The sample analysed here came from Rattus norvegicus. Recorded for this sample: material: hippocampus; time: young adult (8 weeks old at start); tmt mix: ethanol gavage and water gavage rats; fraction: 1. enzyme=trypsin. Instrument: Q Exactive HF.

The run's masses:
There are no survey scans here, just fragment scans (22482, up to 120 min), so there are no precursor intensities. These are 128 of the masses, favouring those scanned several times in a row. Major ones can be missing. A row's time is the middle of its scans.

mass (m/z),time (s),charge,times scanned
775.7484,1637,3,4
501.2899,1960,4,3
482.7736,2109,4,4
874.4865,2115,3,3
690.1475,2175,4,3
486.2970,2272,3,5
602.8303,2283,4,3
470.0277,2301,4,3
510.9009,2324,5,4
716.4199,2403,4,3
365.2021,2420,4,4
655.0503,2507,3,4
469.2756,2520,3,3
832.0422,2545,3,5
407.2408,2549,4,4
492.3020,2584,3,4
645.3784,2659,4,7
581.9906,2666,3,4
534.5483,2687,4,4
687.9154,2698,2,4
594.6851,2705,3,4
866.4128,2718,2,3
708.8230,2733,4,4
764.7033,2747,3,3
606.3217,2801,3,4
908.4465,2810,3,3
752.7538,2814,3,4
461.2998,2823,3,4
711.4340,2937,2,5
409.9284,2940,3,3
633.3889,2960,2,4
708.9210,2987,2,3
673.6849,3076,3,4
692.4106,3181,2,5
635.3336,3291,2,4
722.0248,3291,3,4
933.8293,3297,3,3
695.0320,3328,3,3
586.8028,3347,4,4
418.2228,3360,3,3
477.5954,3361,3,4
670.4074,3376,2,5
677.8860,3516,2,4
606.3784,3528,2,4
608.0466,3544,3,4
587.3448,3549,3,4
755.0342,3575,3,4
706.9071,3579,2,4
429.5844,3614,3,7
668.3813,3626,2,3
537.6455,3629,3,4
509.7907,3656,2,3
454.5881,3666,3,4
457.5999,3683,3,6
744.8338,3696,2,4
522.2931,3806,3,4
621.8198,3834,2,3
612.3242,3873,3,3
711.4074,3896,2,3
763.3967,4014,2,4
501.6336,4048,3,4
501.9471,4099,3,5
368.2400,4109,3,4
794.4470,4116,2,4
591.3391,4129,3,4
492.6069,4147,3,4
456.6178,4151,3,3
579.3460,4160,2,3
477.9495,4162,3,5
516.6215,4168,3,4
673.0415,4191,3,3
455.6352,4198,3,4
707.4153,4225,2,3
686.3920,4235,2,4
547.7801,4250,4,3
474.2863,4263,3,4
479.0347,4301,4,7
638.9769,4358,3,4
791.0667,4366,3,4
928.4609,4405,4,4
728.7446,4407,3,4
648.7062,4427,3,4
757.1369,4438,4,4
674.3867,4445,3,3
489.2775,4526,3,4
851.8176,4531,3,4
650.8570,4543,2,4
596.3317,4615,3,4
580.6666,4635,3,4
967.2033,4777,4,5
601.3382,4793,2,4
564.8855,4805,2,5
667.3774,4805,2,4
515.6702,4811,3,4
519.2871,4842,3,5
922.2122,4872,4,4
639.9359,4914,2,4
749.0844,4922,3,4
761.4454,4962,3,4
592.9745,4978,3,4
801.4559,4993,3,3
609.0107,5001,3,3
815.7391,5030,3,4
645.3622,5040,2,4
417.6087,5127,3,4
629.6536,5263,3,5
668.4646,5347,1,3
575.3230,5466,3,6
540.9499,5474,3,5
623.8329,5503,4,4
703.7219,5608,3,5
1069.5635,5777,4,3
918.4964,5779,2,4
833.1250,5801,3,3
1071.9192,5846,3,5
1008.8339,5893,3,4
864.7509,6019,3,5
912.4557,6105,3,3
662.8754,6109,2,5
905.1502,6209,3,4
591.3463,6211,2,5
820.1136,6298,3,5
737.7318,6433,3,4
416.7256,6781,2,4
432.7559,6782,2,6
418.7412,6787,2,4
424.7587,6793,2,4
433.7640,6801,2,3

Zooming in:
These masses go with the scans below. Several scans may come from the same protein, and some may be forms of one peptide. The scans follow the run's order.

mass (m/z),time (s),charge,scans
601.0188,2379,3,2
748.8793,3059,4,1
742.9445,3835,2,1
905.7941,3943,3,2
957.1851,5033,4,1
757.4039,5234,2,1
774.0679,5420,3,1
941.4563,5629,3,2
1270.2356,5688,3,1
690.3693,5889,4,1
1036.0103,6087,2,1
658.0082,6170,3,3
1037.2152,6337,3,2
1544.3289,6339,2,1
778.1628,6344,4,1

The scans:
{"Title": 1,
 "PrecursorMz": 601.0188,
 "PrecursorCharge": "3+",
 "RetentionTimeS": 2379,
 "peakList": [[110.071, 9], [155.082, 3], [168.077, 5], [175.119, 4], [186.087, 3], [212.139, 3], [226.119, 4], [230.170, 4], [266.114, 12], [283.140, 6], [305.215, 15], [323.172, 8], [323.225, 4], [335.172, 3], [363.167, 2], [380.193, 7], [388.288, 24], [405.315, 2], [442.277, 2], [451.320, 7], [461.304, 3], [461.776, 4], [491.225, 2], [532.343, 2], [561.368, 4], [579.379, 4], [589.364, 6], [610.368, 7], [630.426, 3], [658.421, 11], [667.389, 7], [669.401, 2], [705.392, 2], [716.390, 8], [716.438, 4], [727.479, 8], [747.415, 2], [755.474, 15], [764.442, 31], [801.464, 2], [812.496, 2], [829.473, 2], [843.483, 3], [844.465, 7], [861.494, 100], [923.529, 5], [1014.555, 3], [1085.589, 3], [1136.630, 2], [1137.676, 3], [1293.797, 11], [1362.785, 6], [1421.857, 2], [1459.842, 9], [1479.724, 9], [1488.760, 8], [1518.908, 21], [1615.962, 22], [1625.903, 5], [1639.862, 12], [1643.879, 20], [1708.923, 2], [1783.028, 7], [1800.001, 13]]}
Peak identities: 175.119 = y1 +R; 442.277 = y4 +GPI; 610.368 = y6 +PA; 667.389 = y7 +G; 764.442 = y8 +P; 861.494 = y9 +P; 1293.797 = y10 +K[+304.2071]; 1421.857 = y11 +Q; 1518.908 = y12 +P; 1615.962 = y13 +P; 186.087 = b2 +QG; 283.140 = b3 +P; 380.193 = b4 +P; 747.415 = y8-NH3; 844.465 = y9-NH3; 168.077 = b2-H2O; 266.114 = b3-NH3; 363.167 = b4-NH3; 491.225 = b5-NH3; 923.529 = b6-NH3; 461.776 = b6-H2O^2; 155.082 = internal GP; 226.119 = internal PQ; 323.172 = internal PPQ; 561.368 = internal QK[+304.2071]; 658.421 = internal PQK[+304.2071]; 755.474 = internal PPQK[+304.2071]; 305.215 = cleaved tag
Match: QGPPQK[+304.2071]PPGPAGPIR
Posterior probability: 99%
From: Synapsin-1 (Syn1, P09951)

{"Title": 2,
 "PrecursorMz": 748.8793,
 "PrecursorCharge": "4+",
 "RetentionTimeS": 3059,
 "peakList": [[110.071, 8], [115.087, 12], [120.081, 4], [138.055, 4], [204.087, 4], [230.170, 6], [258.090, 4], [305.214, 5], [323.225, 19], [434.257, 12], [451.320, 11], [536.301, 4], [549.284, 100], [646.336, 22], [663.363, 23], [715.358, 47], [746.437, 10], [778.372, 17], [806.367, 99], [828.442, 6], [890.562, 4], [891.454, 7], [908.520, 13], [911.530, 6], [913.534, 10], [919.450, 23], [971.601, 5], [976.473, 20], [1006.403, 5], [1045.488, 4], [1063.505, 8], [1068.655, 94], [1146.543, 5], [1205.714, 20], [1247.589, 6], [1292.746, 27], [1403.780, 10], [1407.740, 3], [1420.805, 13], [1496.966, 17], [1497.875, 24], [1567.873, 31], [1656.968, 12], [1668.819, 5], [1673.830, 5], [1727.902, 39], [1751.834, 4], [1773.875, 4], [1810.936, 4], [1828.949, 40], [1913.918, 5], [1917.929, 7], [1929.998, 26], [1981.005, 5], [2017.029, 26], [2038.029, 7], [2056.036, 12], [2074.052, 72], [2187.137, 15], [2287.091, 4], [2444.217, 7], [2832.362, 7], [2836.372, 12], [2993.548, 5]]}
Peak identities: none made
Match: unassigned

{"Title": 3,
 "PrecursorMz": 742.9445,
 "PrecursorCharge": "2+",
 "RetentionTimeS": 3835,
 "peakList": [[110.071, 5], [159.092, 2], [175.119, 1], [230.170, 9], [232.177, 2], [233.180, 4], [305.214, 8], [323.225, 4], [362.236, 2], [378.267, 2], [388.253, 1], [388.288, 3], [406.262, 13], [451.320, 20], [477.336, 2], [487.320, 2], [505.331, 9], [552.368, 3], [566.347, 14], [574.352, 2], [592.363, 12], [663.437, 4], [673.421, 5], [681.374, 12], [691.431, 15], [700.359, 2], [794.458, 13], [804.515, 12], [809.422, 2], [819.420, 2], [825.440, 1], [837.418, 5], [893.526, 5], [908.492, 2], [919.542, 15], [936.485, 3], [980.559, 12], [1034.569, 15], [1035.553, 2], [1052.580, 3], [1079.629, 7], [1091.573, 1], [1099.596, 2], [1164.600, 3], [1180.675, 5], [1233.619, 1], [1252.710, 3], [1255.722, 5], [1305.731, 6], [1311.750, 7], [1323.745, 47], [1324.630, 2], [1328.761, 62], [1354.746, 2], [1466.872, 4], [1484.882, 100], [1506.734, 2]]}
Peak identities: 451.320 = y1 +K[+304.2071]; 566.347 = y2 +D; 681.374 = y3 +D; 794.458 = y4 +I; 893.526 = y5 +V; 980.559 = y6 +S; 1079.629 = y7 +V; 406.262 = b1 +[+304.2071]-T; 505.331 = b2 +V; 592.363 = b3 +S; 691.431 = b4 +V; 804.515 = b5 +I; 919.542 = b6 +D; 1034.569 = b7 +D; 487.320 = b2-H2O; 574.352 = b3-H2O; 673.421 = b4-H2O; 378.267 = a1; 477.336 = a2; 663.437 = a4; 1484.882 = parent; 305.214 = cleaved tag
Match: [+304.2071]-TVSVIDDK[+304.2071]
Posterior probability: 99%
From: V-type proton ATPase subunit (Atp6v0d1, Q5M7T6)

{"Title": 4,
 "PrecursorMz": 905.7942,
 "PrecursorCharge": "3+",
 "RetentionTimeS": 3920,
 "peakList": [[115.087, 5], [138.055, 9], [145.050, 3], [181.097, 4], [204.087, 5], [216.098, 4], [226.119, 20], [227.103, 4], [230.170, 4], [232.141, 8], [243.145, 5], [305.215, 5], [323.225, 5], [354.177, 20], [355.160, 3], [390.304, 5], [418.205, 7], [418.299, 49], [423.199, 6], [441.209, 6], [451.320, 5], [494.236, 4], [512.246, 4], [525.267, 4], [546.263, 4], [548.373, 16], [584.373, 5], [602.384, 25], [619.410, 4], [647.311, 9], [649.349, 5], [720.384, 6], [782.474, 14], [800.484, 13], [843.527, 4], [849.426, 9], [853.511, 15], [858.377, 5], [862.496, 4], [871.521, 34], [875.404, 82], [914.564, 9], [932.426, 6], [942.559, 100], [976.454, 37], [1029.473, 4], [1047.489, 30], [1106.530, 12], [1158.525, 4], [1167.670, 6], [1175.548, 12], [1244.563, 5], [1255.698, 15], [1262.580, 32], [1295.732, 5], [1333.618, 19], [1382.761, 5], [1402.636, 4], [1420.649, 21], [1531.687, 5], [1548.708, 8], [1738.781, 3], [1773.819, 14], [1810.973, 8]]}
Peak identities: 232.141 = y2 +GR; 181.097 = y3^2 +Q[+0.9840]; 418.205 = y4 +G; 546.263 = y5 +Q; 647.311 = y6 +T; 875.404 = y8 +PM; 976.454 = y9 +T; 1047.489 = y10 +A; 1175.548 = y11 +Q; 1262.580 = y12 +S; 1333.618 = y13 +A; 1420.649 = y14 +S; 1548.708 = y15 +Q; 1773.819 = y17 +PQ; 418.299 = b1 +[+304.2071]-L; 602.384 = b3 +PS; 800.484 = b5 +PT; 871.521 = b6 +A; 942.559 = b7 +A; 1167.670 = b9 +PQ; 1295.732 = b10 +Q; 1382.761 = b11 +S; 858.377 = y8-NH3; 1029.473 = y10-H2O; 1158.525 = y11-NH3; 1244.563 = y12-H2O; 1402.636 = y14-H2O; 1531.687 = y15-NH3; 584.373 = b3-H2O; 782.474 = b5-H2O; 853.511 = b6-H2O; 390.304 = a1; 843.527 = a6; 914.564 = a7; 216.098 = internal QS; 226.119 = internal PQ; 354.177 = internal PQQ; 441.209 = internal PQQS; 512.246 = internal PQQSA; 525.267 = internal PSPTAA; 305.215 = cleaved tag
Match: [+304.2071]-LPSPTAAPQQSASQATPMTQGQ[+0.9840]GR
Posterior probability: 95%
From: Synapsin-1 (Syn1, P09951)

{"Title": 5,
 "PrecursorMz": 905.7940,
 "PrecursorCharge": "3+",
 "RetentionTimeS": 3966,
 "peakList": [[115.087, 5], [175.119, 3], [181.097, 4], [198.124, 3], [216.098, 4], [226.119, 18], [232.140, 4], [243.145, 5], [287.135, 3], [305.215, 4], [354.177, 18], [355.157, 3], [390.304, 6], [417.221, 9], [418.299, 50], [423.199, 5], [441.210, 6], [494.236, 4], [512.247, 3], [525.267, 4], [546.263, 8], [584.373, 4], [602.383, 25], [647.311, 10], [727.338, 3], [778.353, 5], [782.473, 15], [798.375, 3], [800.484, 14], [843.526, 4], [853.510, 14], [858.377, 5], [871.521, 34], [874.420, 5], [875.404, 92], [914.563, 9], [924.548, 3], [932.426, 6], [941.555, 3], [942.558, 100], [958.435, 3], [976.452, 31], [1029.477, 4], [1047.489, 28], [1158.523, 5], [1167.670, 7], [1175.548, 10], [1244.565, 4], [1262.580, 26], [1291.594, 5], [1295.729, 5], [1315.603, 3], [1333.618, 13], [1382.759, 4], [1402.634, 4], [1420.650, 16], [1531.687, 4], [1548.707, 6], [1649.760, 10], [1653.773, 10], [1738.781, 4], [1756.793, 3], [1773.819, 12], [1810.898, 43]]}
Same precursor as scan 4. A modification may sit on another residue here, which would move the fragments between the two sites. Recurring here: scan 4's y9, y10, y11, y12, y13, y14, y15 and y17.
Peak identities: 175.119 = y1 +R; 232.140 = y2 +G; 417.221 = y4 +GQ; 546.263 = y5 +Q[+0.9840]; 647.311 = y6 +T; 778.353 = y7 +M; 875.404 = y8 +P; 976.452 = y9 +T; 1047.489 = y10 +A; 1175.548 = y11 +Q; 1262.580 = y12 +S; 1333.618 = y13 +A; 1420.650 = y14 +S; 1548.707 = y15 +Q; 1773.819 = y17 +PQ; 418.299 = b1 +[+304.2071]-L; 602.383 = b3 +PS; 800.484 = b5 +PT; 871.521 = b6 +A; 942.558 = b7 +A; 1167.670 = b9 +PQ; 1295.729 = b10 +Q; 1382.759 = b11 +S; 858.377 = y8-NH3; 1029.477 = y10-H2O; 1158.523 = y11-NH3; 1244.565 = y12-H2O; 1315.603 = y13-H2O; 1402.634 = y14-H2O; 1531.687 = y15-NH3; 1756.793 = y17-NH3; 584.373 = b3-H2O; 782.473 = b5-H2O; 853.510 = b6-H2O; 924.548 = b7-H2O; 390.304 = a1; 843.526 = a6; 914.563 = a7; 198.124 = internal PQ-CO; 216.098 = internal QS; 226.119 = internal PQ; 287.135 = internal QSA; 354.177 = internal PQQ; 441.210 = internal PQQS; 512.247 = internal PQQSA; 525.267 = internal PSPTAA; 305.215 = cleaved tag
Match: [+304.2071]-LPSPTAAPQQSASQATPMTQ[+0.9840]GQGR
Posterior probability: 95%
From: Synapsin-1 (Syn1, P09951)

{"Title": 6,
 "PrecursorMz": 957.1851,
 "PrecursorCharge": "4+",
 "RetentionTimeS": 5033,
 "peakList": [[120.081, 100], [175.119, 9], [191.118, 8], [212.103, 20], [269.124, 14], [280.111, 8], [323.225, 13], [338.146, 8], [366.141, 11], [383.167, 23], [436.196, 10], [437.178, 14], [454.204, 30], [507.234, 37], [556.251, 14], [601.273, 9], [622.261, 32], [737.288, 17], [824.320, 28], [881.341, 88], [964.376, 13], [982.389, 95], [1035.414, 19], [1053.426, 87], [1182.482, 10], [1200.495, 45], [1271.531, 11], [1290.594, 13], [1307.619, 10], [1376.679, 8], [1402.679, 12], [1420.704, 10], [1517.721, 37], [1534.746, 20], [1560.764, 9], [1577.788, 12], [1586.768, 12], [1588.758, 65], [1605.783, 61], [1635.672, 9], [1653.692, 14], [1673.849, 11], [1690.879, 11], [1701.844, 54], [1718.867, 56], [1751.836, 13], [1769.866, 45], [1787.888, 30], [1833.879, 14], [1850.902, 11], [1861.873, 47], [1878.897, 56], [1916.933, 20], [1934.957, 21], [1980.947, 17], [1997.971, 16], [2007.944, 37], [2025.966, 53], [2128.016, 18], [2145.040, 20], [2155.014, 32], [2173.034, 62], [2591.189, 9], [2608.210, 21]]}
Peak identities: 175.119 = y1 +R; 436.196 = y3 +TC[+57.0215]; 507.234 = y4 +A; 622.261 = y5 +D; 737.288 = y6 +D; 824.320 = y7 +S; 881.341 = y8 +G; 982.389 = y9 +T; 1053.426 = y10 +A; 1200.495 = y11 +F; 1271.531 = y12 +A; 1653.692 = y16; 1307.619 = b9; 1420.704 = b10 +I; 1534.746 = b11 +N; 1605.783 = b12 +A; 1718.867 = b13 +I; 1878.897 = b14 +C[+57.0215]; 2025.966 = b15 +F; 2173.034 = b16 +F; 964.376 = y9-H2O; 1035.414 = y10-H2O; 1182.482 = y11-H2O; 1635.672 = y16-H2O; 1290.594 = b9-NH3; 1517.721 = b11-NH3; 1588.758 = b12-NH3; 1701.844 = b13-NH3; 1861.873 = b14-NH3; 2007.944 = b15-H2O; 2155.014 = b16-H2O; 2608.210 = b21-H2O; 1577.788 = a12; 1690.879 = a13; 1850.902 = a14; 1997.971 = a15; 2145.040 = a16; 212.103 = internal PN; 269.124 = internal PNG; 383.167 = internal PNGN; 454.204 = internal PNGNA; 601.273 = internal PNGNAF; 120.081 = imm F
Match: [+304.2071]-QTFTGHESDINAIC[+57.0215]FFPNGNAFATGSDDATC[+57.0215]R
Posterior probability: 99%
From: Guanine nucleotide-binding protein G(I)/G(S)/G(T) subunit beta-1 (Gnb1, P54311)

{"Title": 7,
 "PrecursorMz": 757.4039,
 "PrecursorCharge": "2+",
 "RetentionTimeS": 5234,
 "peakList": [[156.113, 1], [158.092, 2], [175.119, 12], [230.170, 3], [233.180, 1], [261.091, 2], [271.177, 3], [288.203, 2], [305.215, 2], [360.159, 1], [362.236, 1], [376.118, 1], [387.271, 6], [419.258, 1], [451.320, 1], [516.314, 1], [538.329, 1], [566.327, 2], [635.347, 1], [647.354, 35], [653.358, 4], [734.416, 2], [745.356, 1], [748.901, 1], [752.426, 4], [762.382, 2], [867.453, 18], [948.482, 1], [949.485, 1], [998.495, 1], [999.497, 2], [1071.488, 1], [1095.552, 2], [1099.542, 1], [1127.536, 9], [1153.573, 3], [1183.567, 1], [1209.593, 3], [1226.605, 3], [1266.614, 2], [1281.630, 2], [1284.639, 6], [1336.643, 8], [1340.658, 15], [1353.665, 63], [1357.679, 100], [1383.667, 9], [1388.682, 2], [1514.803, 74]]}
Peak identities: 175.119 = y1 +R; 288.203 = y2 +L; 387.271 = y3 +V; 516.314 = y4 +E; 647.354 = y5 +M; 762.382 = y6 +D; 948.482 = y8 +SV; 1095.552 = y9 +F; 362.236 = b1 +[+304.2071]-G; 419.258 = b2 +G; 566.327 = b3 +F; 653.358 = b4 +S; 752.426 = b5 +V; 867.453 = b6 +D; 998.495 = b7 +M; 1127.536 = b8 +E; 1226.605 = b9 +V; 158.092 = y1-NH3; 271.177 = y2-NH3; 745.356 = y6-NH3; 635.347 = b4-H2O; 734.416 = b5-H2O; 538.329 = a3; 1099.542 = a8; 360.159 = internal MEV; 376.118 = internal DME; 305.215 = cleaved tag; 949.485 = y8+i
Match: [+304.2071]-GGFSVDMEVLR
Posterior probability: 99%
From: Synapsin-1 (Syn1, P09951)

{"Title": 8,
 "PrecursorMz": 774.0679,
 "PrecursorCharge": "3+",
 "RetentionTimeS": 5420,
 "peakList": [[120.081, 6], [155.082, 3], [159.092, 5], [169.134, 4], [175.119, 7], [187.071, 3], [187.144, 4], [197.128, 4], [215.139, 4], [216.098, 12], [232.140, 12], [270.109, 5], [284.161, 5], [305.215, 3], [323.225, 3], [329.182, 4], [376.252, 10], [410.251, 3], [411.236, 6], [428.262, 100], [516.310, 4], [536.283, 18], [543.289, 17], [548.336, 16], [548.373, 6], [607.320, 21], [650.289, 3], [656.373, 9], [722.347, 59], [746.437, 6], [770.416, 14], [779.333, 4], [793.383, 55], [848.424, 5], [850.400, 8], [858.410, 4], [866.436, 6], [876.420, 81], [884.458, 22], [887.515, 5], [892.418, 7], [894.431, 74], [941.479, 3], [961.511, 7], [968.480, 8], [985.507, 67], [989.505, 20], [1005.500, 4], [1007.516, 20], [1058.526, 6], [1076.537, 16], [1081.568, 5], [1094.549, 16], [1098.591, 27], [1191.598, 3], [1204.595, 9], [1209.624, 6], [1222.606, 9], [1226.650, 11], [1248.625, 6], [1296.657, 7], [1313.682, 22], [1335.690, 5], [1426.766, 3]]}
Peak identities: 175.119 = y1 +R; 232.140 = y2 +G; 428.262 = y4 +PV; 543.289 = y5 +D; 656.373 = y6 +I; 770.416 = y7 +N; 884.458 = y8 +N; 985.507 = y9 +T; 1098.591 = y10 +I; 1226.650 = y11 +Q; 1313.682 = y12 +S; 1426.766 = y13 +L; 376.252 = b1 +[+304.2071]-A; 536.283 = b2 +C[+57.0215]; 607.320 = b3 +A; 722.347 = b4 +D; 793.383 = b5 +A; 894.431 = b6 +T; 1007.516 = b7 +L; 1094.549 = b8 +S; 1222.606 = b9 +Q; 1335.690 = b10 +I; 410.251 = y4-H2O; 411.236 = y4-NH3; 968.480 = y9-NH3; 1081.568 = y10-NH3; 1209.624 = y11-NH3; 1296.657 = y12-NH3; 876.420 = b6-H2O; 989.505 = b7-H2O; 1076.537 = b8-H2O; 1204.595 = b9-H2O; 866.436 = a6; 169.134 = internal PV-CO; 187.071 = internal AD; 187.144 = internal TL-CO; 197.128 = internal PV; 215.139 = internal TL; 216.098 = internal SQ; 329.182 = internal LSQ; 305.215 = cleaved tag
Match: [+304.2071]-AC[+57.0215]ADATLSQITNNIDPVGR
Posterior probability: 99%
From: Guanine nucleotide-binding protein G(I)/G(S)/G(T) subunit beta-1 (Gnb1, P54311)

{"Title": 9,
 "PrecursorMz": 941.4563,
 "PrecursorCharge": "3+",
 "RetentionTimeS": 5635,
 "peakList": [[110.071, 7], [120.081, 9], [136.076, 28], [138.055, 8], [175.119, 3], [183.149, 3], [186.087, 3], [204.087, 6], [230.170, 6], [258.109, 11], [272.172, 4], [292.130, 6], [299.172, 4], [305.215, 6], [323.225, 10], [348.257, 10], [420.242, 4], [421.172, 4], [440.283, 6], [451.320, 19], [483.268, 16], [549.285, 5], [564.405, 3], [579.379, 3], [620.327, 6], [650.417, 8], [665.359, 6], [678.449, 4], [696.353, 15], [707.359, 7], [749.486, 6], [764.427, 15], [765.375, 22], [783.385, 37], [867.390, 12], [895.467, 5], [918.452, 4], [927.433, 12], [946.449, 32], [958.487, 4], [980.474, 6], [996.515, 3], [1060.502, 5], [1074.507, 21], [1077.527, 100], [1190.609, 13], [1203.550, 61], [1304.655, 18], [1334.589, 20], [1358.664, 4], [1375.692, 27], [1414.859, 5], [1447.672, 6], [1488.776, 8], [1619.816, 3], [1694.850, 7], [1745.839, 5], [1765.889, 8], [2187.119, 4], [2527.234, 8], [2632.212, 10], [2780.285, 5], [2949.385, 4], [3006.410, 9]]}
Peak identities: 175.119 = y1 +R; 272.172 = y2 +P; 483.268 = y4 +PN; 620.327 = y5 +H; 707.359 = y6 +S; 867.390 = y7 +C[+57.0215]; 980.474 = y8 +L; 1077.527 = y9 +P; 1190.609 = y10 +L; 1304.655 = y11 +N; 1375.692 = y12 +A; 1488.776 = y13 +I; 1619.816 = y14 +M; 420.242 = b1 +[+304.2071]-D; 549.285 = b2 +E; 696.353 = b3 +F; 783.385 = b4 +S; 946.449 = b5 +Y; 1074.507 = b6 +Q; 1203.550 = b7 +E; 1334.589 = b8 +M; 1447.672 = b9 +I; 1745.839 = b12 +ANL; 1060.502 = y9-NH3; 1358.664 = y12-NH3; 765.375 = b4-H2O; 918.452 = a5; 186.087 = internal AN; 258.109 = internal QE; 292.130 = internal YQ; 299.172 = internal IAN; 421.172 = internal YQE; 110.071 = imm H; 120.081 = imm F; 136.076 = imm Y; 305.215 = cleaved tag
Match: [+304.2071]-DEFSYQEMIANLPLC[+57.0215]SHPNPR
Posterior probability: 99%
From: Spermidine synthase (Srm, M0RCX8)

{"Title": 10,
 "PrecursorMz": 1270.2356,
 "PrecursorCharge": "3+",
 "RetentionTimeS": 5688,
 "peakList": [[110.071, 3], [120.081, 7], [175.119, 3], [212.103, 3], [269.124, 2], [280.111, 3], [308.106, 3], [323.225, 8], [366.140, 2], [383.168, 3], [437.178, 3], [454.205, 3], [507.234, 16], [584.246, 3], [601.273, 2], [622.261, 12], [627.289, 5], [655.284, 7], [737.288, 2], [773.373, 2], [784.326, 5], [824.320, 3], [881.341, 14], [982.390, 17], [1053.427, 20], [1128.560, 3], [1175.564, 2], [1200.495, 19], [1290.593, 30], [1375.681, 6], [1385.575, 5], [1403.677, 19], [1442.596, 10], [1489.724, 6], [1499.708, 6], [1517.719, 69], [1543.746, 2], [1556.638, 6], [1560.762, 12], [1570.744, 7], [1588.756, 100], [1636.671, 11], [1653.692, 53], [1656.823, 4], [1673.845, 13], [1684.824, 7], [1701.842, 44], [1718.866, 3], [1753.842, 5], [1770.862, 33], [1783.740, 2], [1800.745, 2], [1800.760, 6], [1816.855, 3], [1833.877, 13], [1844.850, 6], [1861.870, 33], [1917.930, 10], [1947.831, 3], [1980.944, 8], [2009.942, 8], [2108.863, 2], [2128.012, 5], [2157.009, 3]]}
Compared with scan 6, the neutral mass is about 17.03 Da lighter. The peaks in common include that scan's y5, y6, y7, y8, y9, y10, y11 and y16. Shifted by that mass: scan 6's b9 to 1290.593, b10 to 1403.677, b11 to 1517.719, b12 to 1588.756, b13 to 1701.842.
Peak identities: 175.119 = y1 +R; 507.234 = y4 +ATC[+57.0215]; 622.261 = y5 +D; 737.288 = y6 +D; 824.320 = y7 +S; 881.341 = y8 +G; 982.390 = y9 +T; 1053.427 = y10 +A; 1200.495 = y11 +F; 1385.575 = y13 +NA; 1442.596 = y14 +G; 1556.638 = y15 +N; 1653.692 = y16 +P; 1800.760 = y17 +F; 1947.831 = y18 +F; 1175.564 = b8; 1290.593 = b9 +D; 1403.677 = b10 +I; 1517.719 = b11 +N; 1588.756 = b12 +A; 1701.842 = b13 +I; 1861.870 = b14 +C[+57.0215]; 1636.671 = y16-NH3; 1783.740 = y17-NH3; 1499.708 = b11-H2O; 1570.744 = b12-H2O; 1684.824 = b13-NH3; 1844.850 = b14-NH3; 1375.681 = a10; 1489.724 = a11; 1560.762 = a12; 1673.845 = a13; 1833.877 = a14; 212.103 = internal PN; 269.124 = internal PNG; 280.111 = internal C[+57.0215]F-CO; 308.106 = internal C[+57.0215]F; 383.168 = internal PNGN; 454.205 = internal PNGNA; 601.273 = internal PNGNAF; 110.071 = imm H; 120.081 = imm F
Match: [+304.2071]-Q[-17.0265]TFTGHESDINAIC[+57.0215]FFPNGNAFATGSDDATC[+57.0215]R
Posterior probability: 65%
From: Guanine nucleotide-binding protein G(I)/G(S)/G(T) subunit beta-1 (Gnb1, P54311), if the peptide is right

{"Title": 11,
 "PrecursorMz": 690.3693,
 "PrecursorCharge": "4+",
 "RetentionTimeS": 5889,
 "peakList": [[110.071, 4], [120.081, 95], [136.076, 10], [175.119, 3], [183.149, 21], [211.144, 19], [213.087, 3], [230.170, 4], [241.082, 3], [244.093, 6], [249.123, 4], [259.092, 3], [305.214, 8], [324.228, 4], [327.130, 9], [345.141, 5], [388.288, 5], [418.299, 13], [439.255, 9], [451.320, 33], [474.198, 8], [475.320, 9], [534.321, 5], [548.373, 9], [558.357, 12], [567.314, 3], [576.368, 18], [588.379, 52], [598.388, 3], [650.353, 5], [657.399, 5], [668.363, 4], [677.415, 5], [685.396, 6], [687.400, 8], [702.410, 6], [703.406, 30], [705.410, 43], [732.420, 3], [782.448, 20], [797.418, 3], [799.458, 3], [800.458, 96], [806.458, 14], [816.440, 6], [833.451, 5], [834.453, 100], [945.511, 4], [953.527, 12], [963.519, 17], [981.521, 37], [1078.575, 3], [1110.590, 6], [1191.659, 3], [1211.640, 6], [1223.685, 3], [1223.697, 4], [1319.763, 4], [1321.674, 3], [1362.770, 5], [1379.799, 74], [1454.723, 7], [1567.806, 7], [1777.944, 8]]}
Peak identities: 451.320 = y1 +K[+304.2071]; 588.379 = y2 +H; 703.406 = y3 +N[+0.9840]; 800.458 = y4 +P; 963.519 = y5 +Y; 1110.590 = y6 +F; 1211.640 = y7 +T; 1454.723 = y9 +DQ; 1567.806 = y10 +I; 1777.944 = y12 +PL; 418.299 = b1 +[+304.2071]-L; 475.320 = b2 +G; 576.368 = b3 +T; 705.410 = b4 +E; 834.453 = b5 +E; 981.521 = b6 +F; 1078.575 = b7 +P; 1191.659 = b8 +L; 685.396 = y3-H2O; 782.448 = y4-H2O; 1321.674 = y8-H2O; 558.357 = b3-H2O; 687.400 = b4-H2O; 816.440 = b5-H2O; 548.373 = a3; 677.415 = a4; 806.458 = a5; 953.527 = a6; 183.149 = internal PL-CO; 211.144 = internal PL; 213.087 = internal PN[+0.9840]; 241.082 = internal EE-H2O; 244.093 = internal DQ; 249.123 = internal TF; 259.092 = internal EE; 324.228 = internal PLI; 327.130 = internal DQT-H2O; 345.141 = internal DQT; 439.255 = internal PLID; 567.314 = internal PLIDQ; 668.363 = internal PLIDQT; 110.071 = imm H; 120.081 = imm F; 136.076 = imm Y; 305.214 = cleaved tag
Match: [+304.2071]-LGTEEFPLIDQTFYPN[+0.9840]HK[+304.2071]
Posterior probability: 99%
From: Synapsin-1 (Syn1, P09951)

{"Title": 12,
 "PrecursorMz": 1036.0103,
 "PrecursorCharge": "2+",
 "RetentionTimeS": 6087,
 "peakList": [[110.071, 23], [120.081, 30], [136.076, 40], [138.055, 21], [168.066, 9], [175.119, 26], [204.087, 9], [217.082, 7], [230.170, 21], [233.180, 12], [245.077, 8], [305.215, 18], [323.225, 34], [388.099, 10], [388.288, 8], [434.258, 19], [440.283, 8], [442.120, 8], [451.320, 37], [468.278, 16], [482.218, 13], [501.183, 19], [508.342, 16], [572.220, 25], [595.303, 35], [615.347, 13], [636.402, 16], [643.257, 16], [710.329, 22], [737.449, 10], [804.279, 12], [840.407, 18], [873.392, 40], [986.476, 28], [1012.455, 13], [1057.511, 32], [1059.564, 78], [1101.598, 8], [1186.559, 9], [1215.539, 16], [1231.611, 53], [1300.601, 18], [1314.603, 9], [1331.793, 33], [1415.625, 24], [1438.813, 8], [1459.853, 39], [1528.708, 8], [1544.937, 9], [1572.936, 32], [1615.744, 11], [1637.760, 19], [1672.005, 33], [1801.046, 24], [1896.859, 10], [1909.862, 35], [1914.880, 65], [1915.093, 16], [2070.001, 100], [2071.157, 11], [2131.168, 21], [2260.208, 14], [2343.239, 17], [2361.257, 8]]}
Peak identities: 175.119 = y1 +R; 1059.564 = y9; 1231.611 = y11 +GD; 1637.760 = y14 +YQN[+0.9840]; 434.258 = b1 +[+304.2071]-E; 840.407 = b4 +YQN[+0.9840]; 1012.455 = b6 +GD; 120.081 = imm F; 136.076 = imm Y; 305.215 = cleaved tag
Match: [+304.2071]-EYQN[+0.9840]GDGFGYLLSFR
Posterior probability: 45%
From: Contactin-2 (Cntn2, P22063), if the peptide is right

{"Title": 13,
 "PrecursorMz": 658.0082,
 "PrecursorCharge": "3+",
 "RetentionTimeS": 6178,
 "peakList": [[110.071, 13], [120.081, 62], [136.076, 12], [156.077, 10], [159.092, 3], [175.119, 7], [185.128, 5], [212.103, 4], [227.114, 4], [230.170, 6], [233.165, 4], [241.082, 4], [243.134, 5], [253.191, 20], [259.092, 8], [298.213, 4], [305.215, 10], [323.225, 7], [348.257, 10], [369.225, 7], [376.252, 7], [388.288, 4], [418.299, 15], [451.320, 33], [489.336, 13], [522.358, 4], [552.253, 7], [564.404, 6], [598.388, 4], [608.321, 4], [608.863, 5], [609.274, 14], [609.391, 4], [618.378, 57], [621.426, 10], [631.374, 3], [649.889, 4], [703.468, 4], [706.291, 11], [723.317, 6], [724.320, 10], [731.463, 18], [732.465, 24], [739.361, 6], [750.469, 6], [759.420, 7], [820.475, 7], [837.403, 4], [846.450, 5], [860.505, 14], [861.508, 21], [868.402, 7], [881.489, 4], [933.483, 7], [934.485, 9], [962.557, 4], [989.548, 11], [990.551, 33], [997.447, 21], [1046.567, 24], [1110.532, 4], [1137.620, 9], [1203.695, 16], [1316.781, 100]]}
Peak identities: none made
Match: none found

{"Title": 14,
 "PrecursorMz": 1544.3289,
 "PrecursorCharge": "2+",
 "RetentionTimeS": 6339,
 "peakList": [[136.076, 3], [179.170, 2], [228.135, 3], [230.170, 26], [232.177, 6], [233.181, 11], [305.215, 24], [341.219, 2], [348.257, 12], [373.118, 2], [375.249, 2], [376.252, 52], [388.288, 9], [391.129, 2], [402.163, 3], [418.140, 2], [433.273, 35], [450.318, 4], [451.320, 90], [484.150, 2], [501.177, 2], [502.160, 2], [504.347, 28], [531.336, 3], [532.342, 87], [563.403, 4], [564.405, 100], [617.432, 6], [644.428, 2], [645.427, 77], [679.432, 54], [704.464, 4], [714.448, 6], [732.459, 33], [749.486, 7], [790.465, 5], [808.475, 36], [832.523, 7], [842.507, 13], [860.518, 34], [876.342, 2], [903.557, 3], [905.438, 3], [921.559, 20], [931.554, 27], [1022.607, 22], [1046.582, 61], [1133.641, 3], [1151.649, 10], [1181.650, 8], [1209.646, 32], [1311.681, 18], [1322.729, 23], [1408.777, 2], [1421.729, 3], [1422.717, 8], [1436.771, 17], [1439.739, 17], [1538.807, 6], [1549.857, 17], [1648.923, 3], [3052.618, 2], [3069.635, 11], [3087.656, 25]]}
Peak identities: 451.320 = y1 +K[+304.2071]; 564.405 = y2 +L; 679.432 = y3 +D; 808.475 = y4 +E; 921.559 = y5 +L; 1022.607 = y6 +T; 1151.649 = y7 +E; 1311.681 = y8 +C[+57.0215]; 1439.739 = y9 +Q; 1538.807 = y10 +V; 376.252 = b1 +[+304.2071]-A; 433.273 = b2 +G; 532.342 = b3 +V; 645.427 = b4 +L; 732.459 = b5 +S; 860.518 = b6 +Q; 931.554 = b7 +A; 1046.582 = b8 +D; 1209.646 = b9 +Y; 1322.729 = b10 +L; 1436.771 = b11 +N; 1549.857 = b12 +L; 1648.923 = b13 +V; 790.465 = y4-H2O; 1133.641 = y7-H2O; 1421.729 = y9-H2O; 1422.717 = y9-NH3; 714.448 = b5-H2O; 842.507 = b6-H2O; 348.257 = a1; 504.347 = a3; 617.432 = a4; 704.464 = a5; 832.523 = a6; 903.557 = a7; 1181.650 = a9; 1408.777 = a11; 3087.656 = parent; 228.135 = internal LN; 341.219 = internal LNL; 373.118 = internal C[+57.0215]ET-H2O; 391.129 = internal C[+57.0215]ET; 402.163 = internal SQAD; 418.140 = internal QC[+57.0215]E; 136.076 = imm Y; 305.215 = cleaved tag
Match: [+304.2071]-AGVLSQADYLNLVQC[+57.0215]ETLEDLK[+304.2071]
Posterior probability: 99%
From: V-type proton ATPase subunit (Atp6v0d1, Q5M7T6)

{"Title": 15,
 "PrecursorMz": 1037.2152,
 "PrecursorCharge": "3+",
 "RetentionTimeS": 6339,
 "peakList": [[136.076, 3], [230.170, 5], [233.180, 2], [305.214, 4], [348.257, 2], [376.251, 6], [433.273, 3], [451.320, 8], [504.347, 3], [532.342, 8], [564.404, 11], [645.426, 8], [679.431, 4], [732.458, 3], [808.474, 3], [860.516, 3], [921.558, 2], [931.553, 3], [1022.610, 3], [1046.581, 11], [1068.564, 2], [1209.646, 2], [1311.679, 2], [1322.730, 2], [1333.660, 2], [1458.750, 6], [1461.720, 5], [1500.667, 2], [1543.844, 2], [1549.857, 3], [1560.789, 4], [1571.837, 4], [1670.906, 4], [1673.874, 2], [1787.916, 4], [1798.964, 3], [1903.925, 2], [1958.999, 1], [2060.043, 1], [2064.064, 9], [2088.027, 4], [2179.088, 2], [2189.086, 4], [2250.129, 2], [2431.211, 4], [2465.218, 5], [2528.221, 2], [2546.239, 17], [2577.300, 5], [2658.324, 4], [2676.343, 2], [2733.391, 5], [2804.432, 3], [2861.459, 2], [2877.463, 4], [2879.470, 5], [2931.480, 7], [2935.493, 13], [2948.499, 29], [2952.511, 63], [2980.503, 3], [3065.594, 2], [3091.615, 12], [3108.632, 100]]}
Peak identities: none made
Match: no peptide assigned

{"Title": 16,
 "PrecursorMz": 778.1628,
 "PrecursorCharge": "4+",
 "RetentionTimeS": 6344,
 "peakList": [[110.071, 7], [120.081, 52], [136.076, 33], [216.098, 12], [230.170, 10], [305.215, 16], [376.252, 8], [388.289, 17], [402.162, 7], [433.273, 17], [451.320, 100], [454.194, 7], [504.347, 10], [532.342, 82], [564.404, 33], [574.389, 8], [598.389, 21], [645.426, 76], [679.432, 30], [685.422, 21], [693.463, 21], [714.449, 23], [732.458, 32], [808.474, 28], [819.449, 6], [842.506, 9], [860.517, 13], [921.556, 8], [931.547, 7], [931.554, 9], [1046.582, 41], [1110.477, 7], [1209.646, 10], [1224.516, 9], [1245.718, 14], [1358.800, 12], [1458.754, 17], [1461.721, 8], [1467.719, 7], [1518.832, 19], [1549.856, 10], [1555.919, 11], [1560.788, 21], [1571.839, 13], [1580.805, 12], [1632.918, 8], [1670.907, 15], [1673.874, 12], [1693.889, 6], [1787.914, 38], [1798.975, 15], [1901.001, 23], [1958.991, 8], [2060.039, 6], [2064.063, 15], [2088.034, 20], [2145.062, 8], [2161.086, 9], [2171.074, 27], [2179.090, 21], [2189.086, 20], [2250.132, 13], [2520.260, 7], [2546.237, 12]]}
Peak identities: none made
Match: unknown

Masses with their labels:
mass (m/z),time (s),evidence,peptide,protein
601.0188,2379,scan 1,QGPPQK[+304.2071]PPGPAGPIR,Syn1
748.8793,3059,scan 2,unknown,-
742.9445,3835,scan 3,[+304.2071]-TVSVIDDK[+304.2071],Atp6v0d1
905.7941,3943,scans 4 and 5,[+304.2071]-LPSPTAAPQQSASQATPMTQ[+0.9840]GQGR,Syn1
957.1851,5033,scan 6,[+304.2071]-QTFTGHESDINAIC[+57.0215]FFPNGNAFATGSDDATC[+57.0215]R,Gnb1
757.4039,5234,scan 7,[+304.2071]-GGFSVDMEVLR,Syn1
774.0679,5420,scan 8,[+304.2071]-AC[+57.0215]ADATLSQITNNIDPVGR,Gnb1
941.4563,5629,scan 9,[+304.2071]-DEFSYQEMIANLPLC[+57.0215]SHPNPR,Srm
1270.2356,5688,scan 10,[+304.2071]-Q[-17.0265]TFTGHESDINAIC[+57.0215]FFPNGNAFATGSDDATC[+57.0215]R (uncertain),"Gnb1, if the peptide is right"
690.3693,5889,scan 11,[+304.2071]-LGTEEFPLIDQTFYPN[+0.9840]HK[+304.2071],Syn1
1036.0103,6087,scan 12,[+304.2071]-EYQN[+0.9840]GDGFGYLLSFR (only a guess),"Cntn2, if the peptide is right"
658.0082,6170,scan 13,unknown,-
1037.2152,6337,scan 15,unknown,-
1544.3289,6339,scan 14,[+304.2071]-AGVLSQADYLNLVQC[+57.0215]ETLEDLK[+304.2071],Atp6v0d1
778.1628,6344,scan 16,unknown,-

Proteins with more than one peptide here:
- Scans 1, 4, 5, 7 and 11: 4 peptides of Synapsin-1 (Syn1, P09951). These scans cover residues 159-169, 239-256, 506-529 and 586-600 of its 704 residues.
- Scans 3 and 14: 2 peptides of V-type proton ATPase subunit (Atp6v0d1, Q5M7T6). These scans cover residues 25-46 and 66-73 of its 351 residues.
- Scans 6 and 8: 2 peptides of Guanine nucleotide-binding protein G(I)/G(S)/G(T) subunit beta-1 (Gnb1, P54311). These scans cover residues 24-42 and 220-251 of its 340 residues. Scan 10 may belong here too.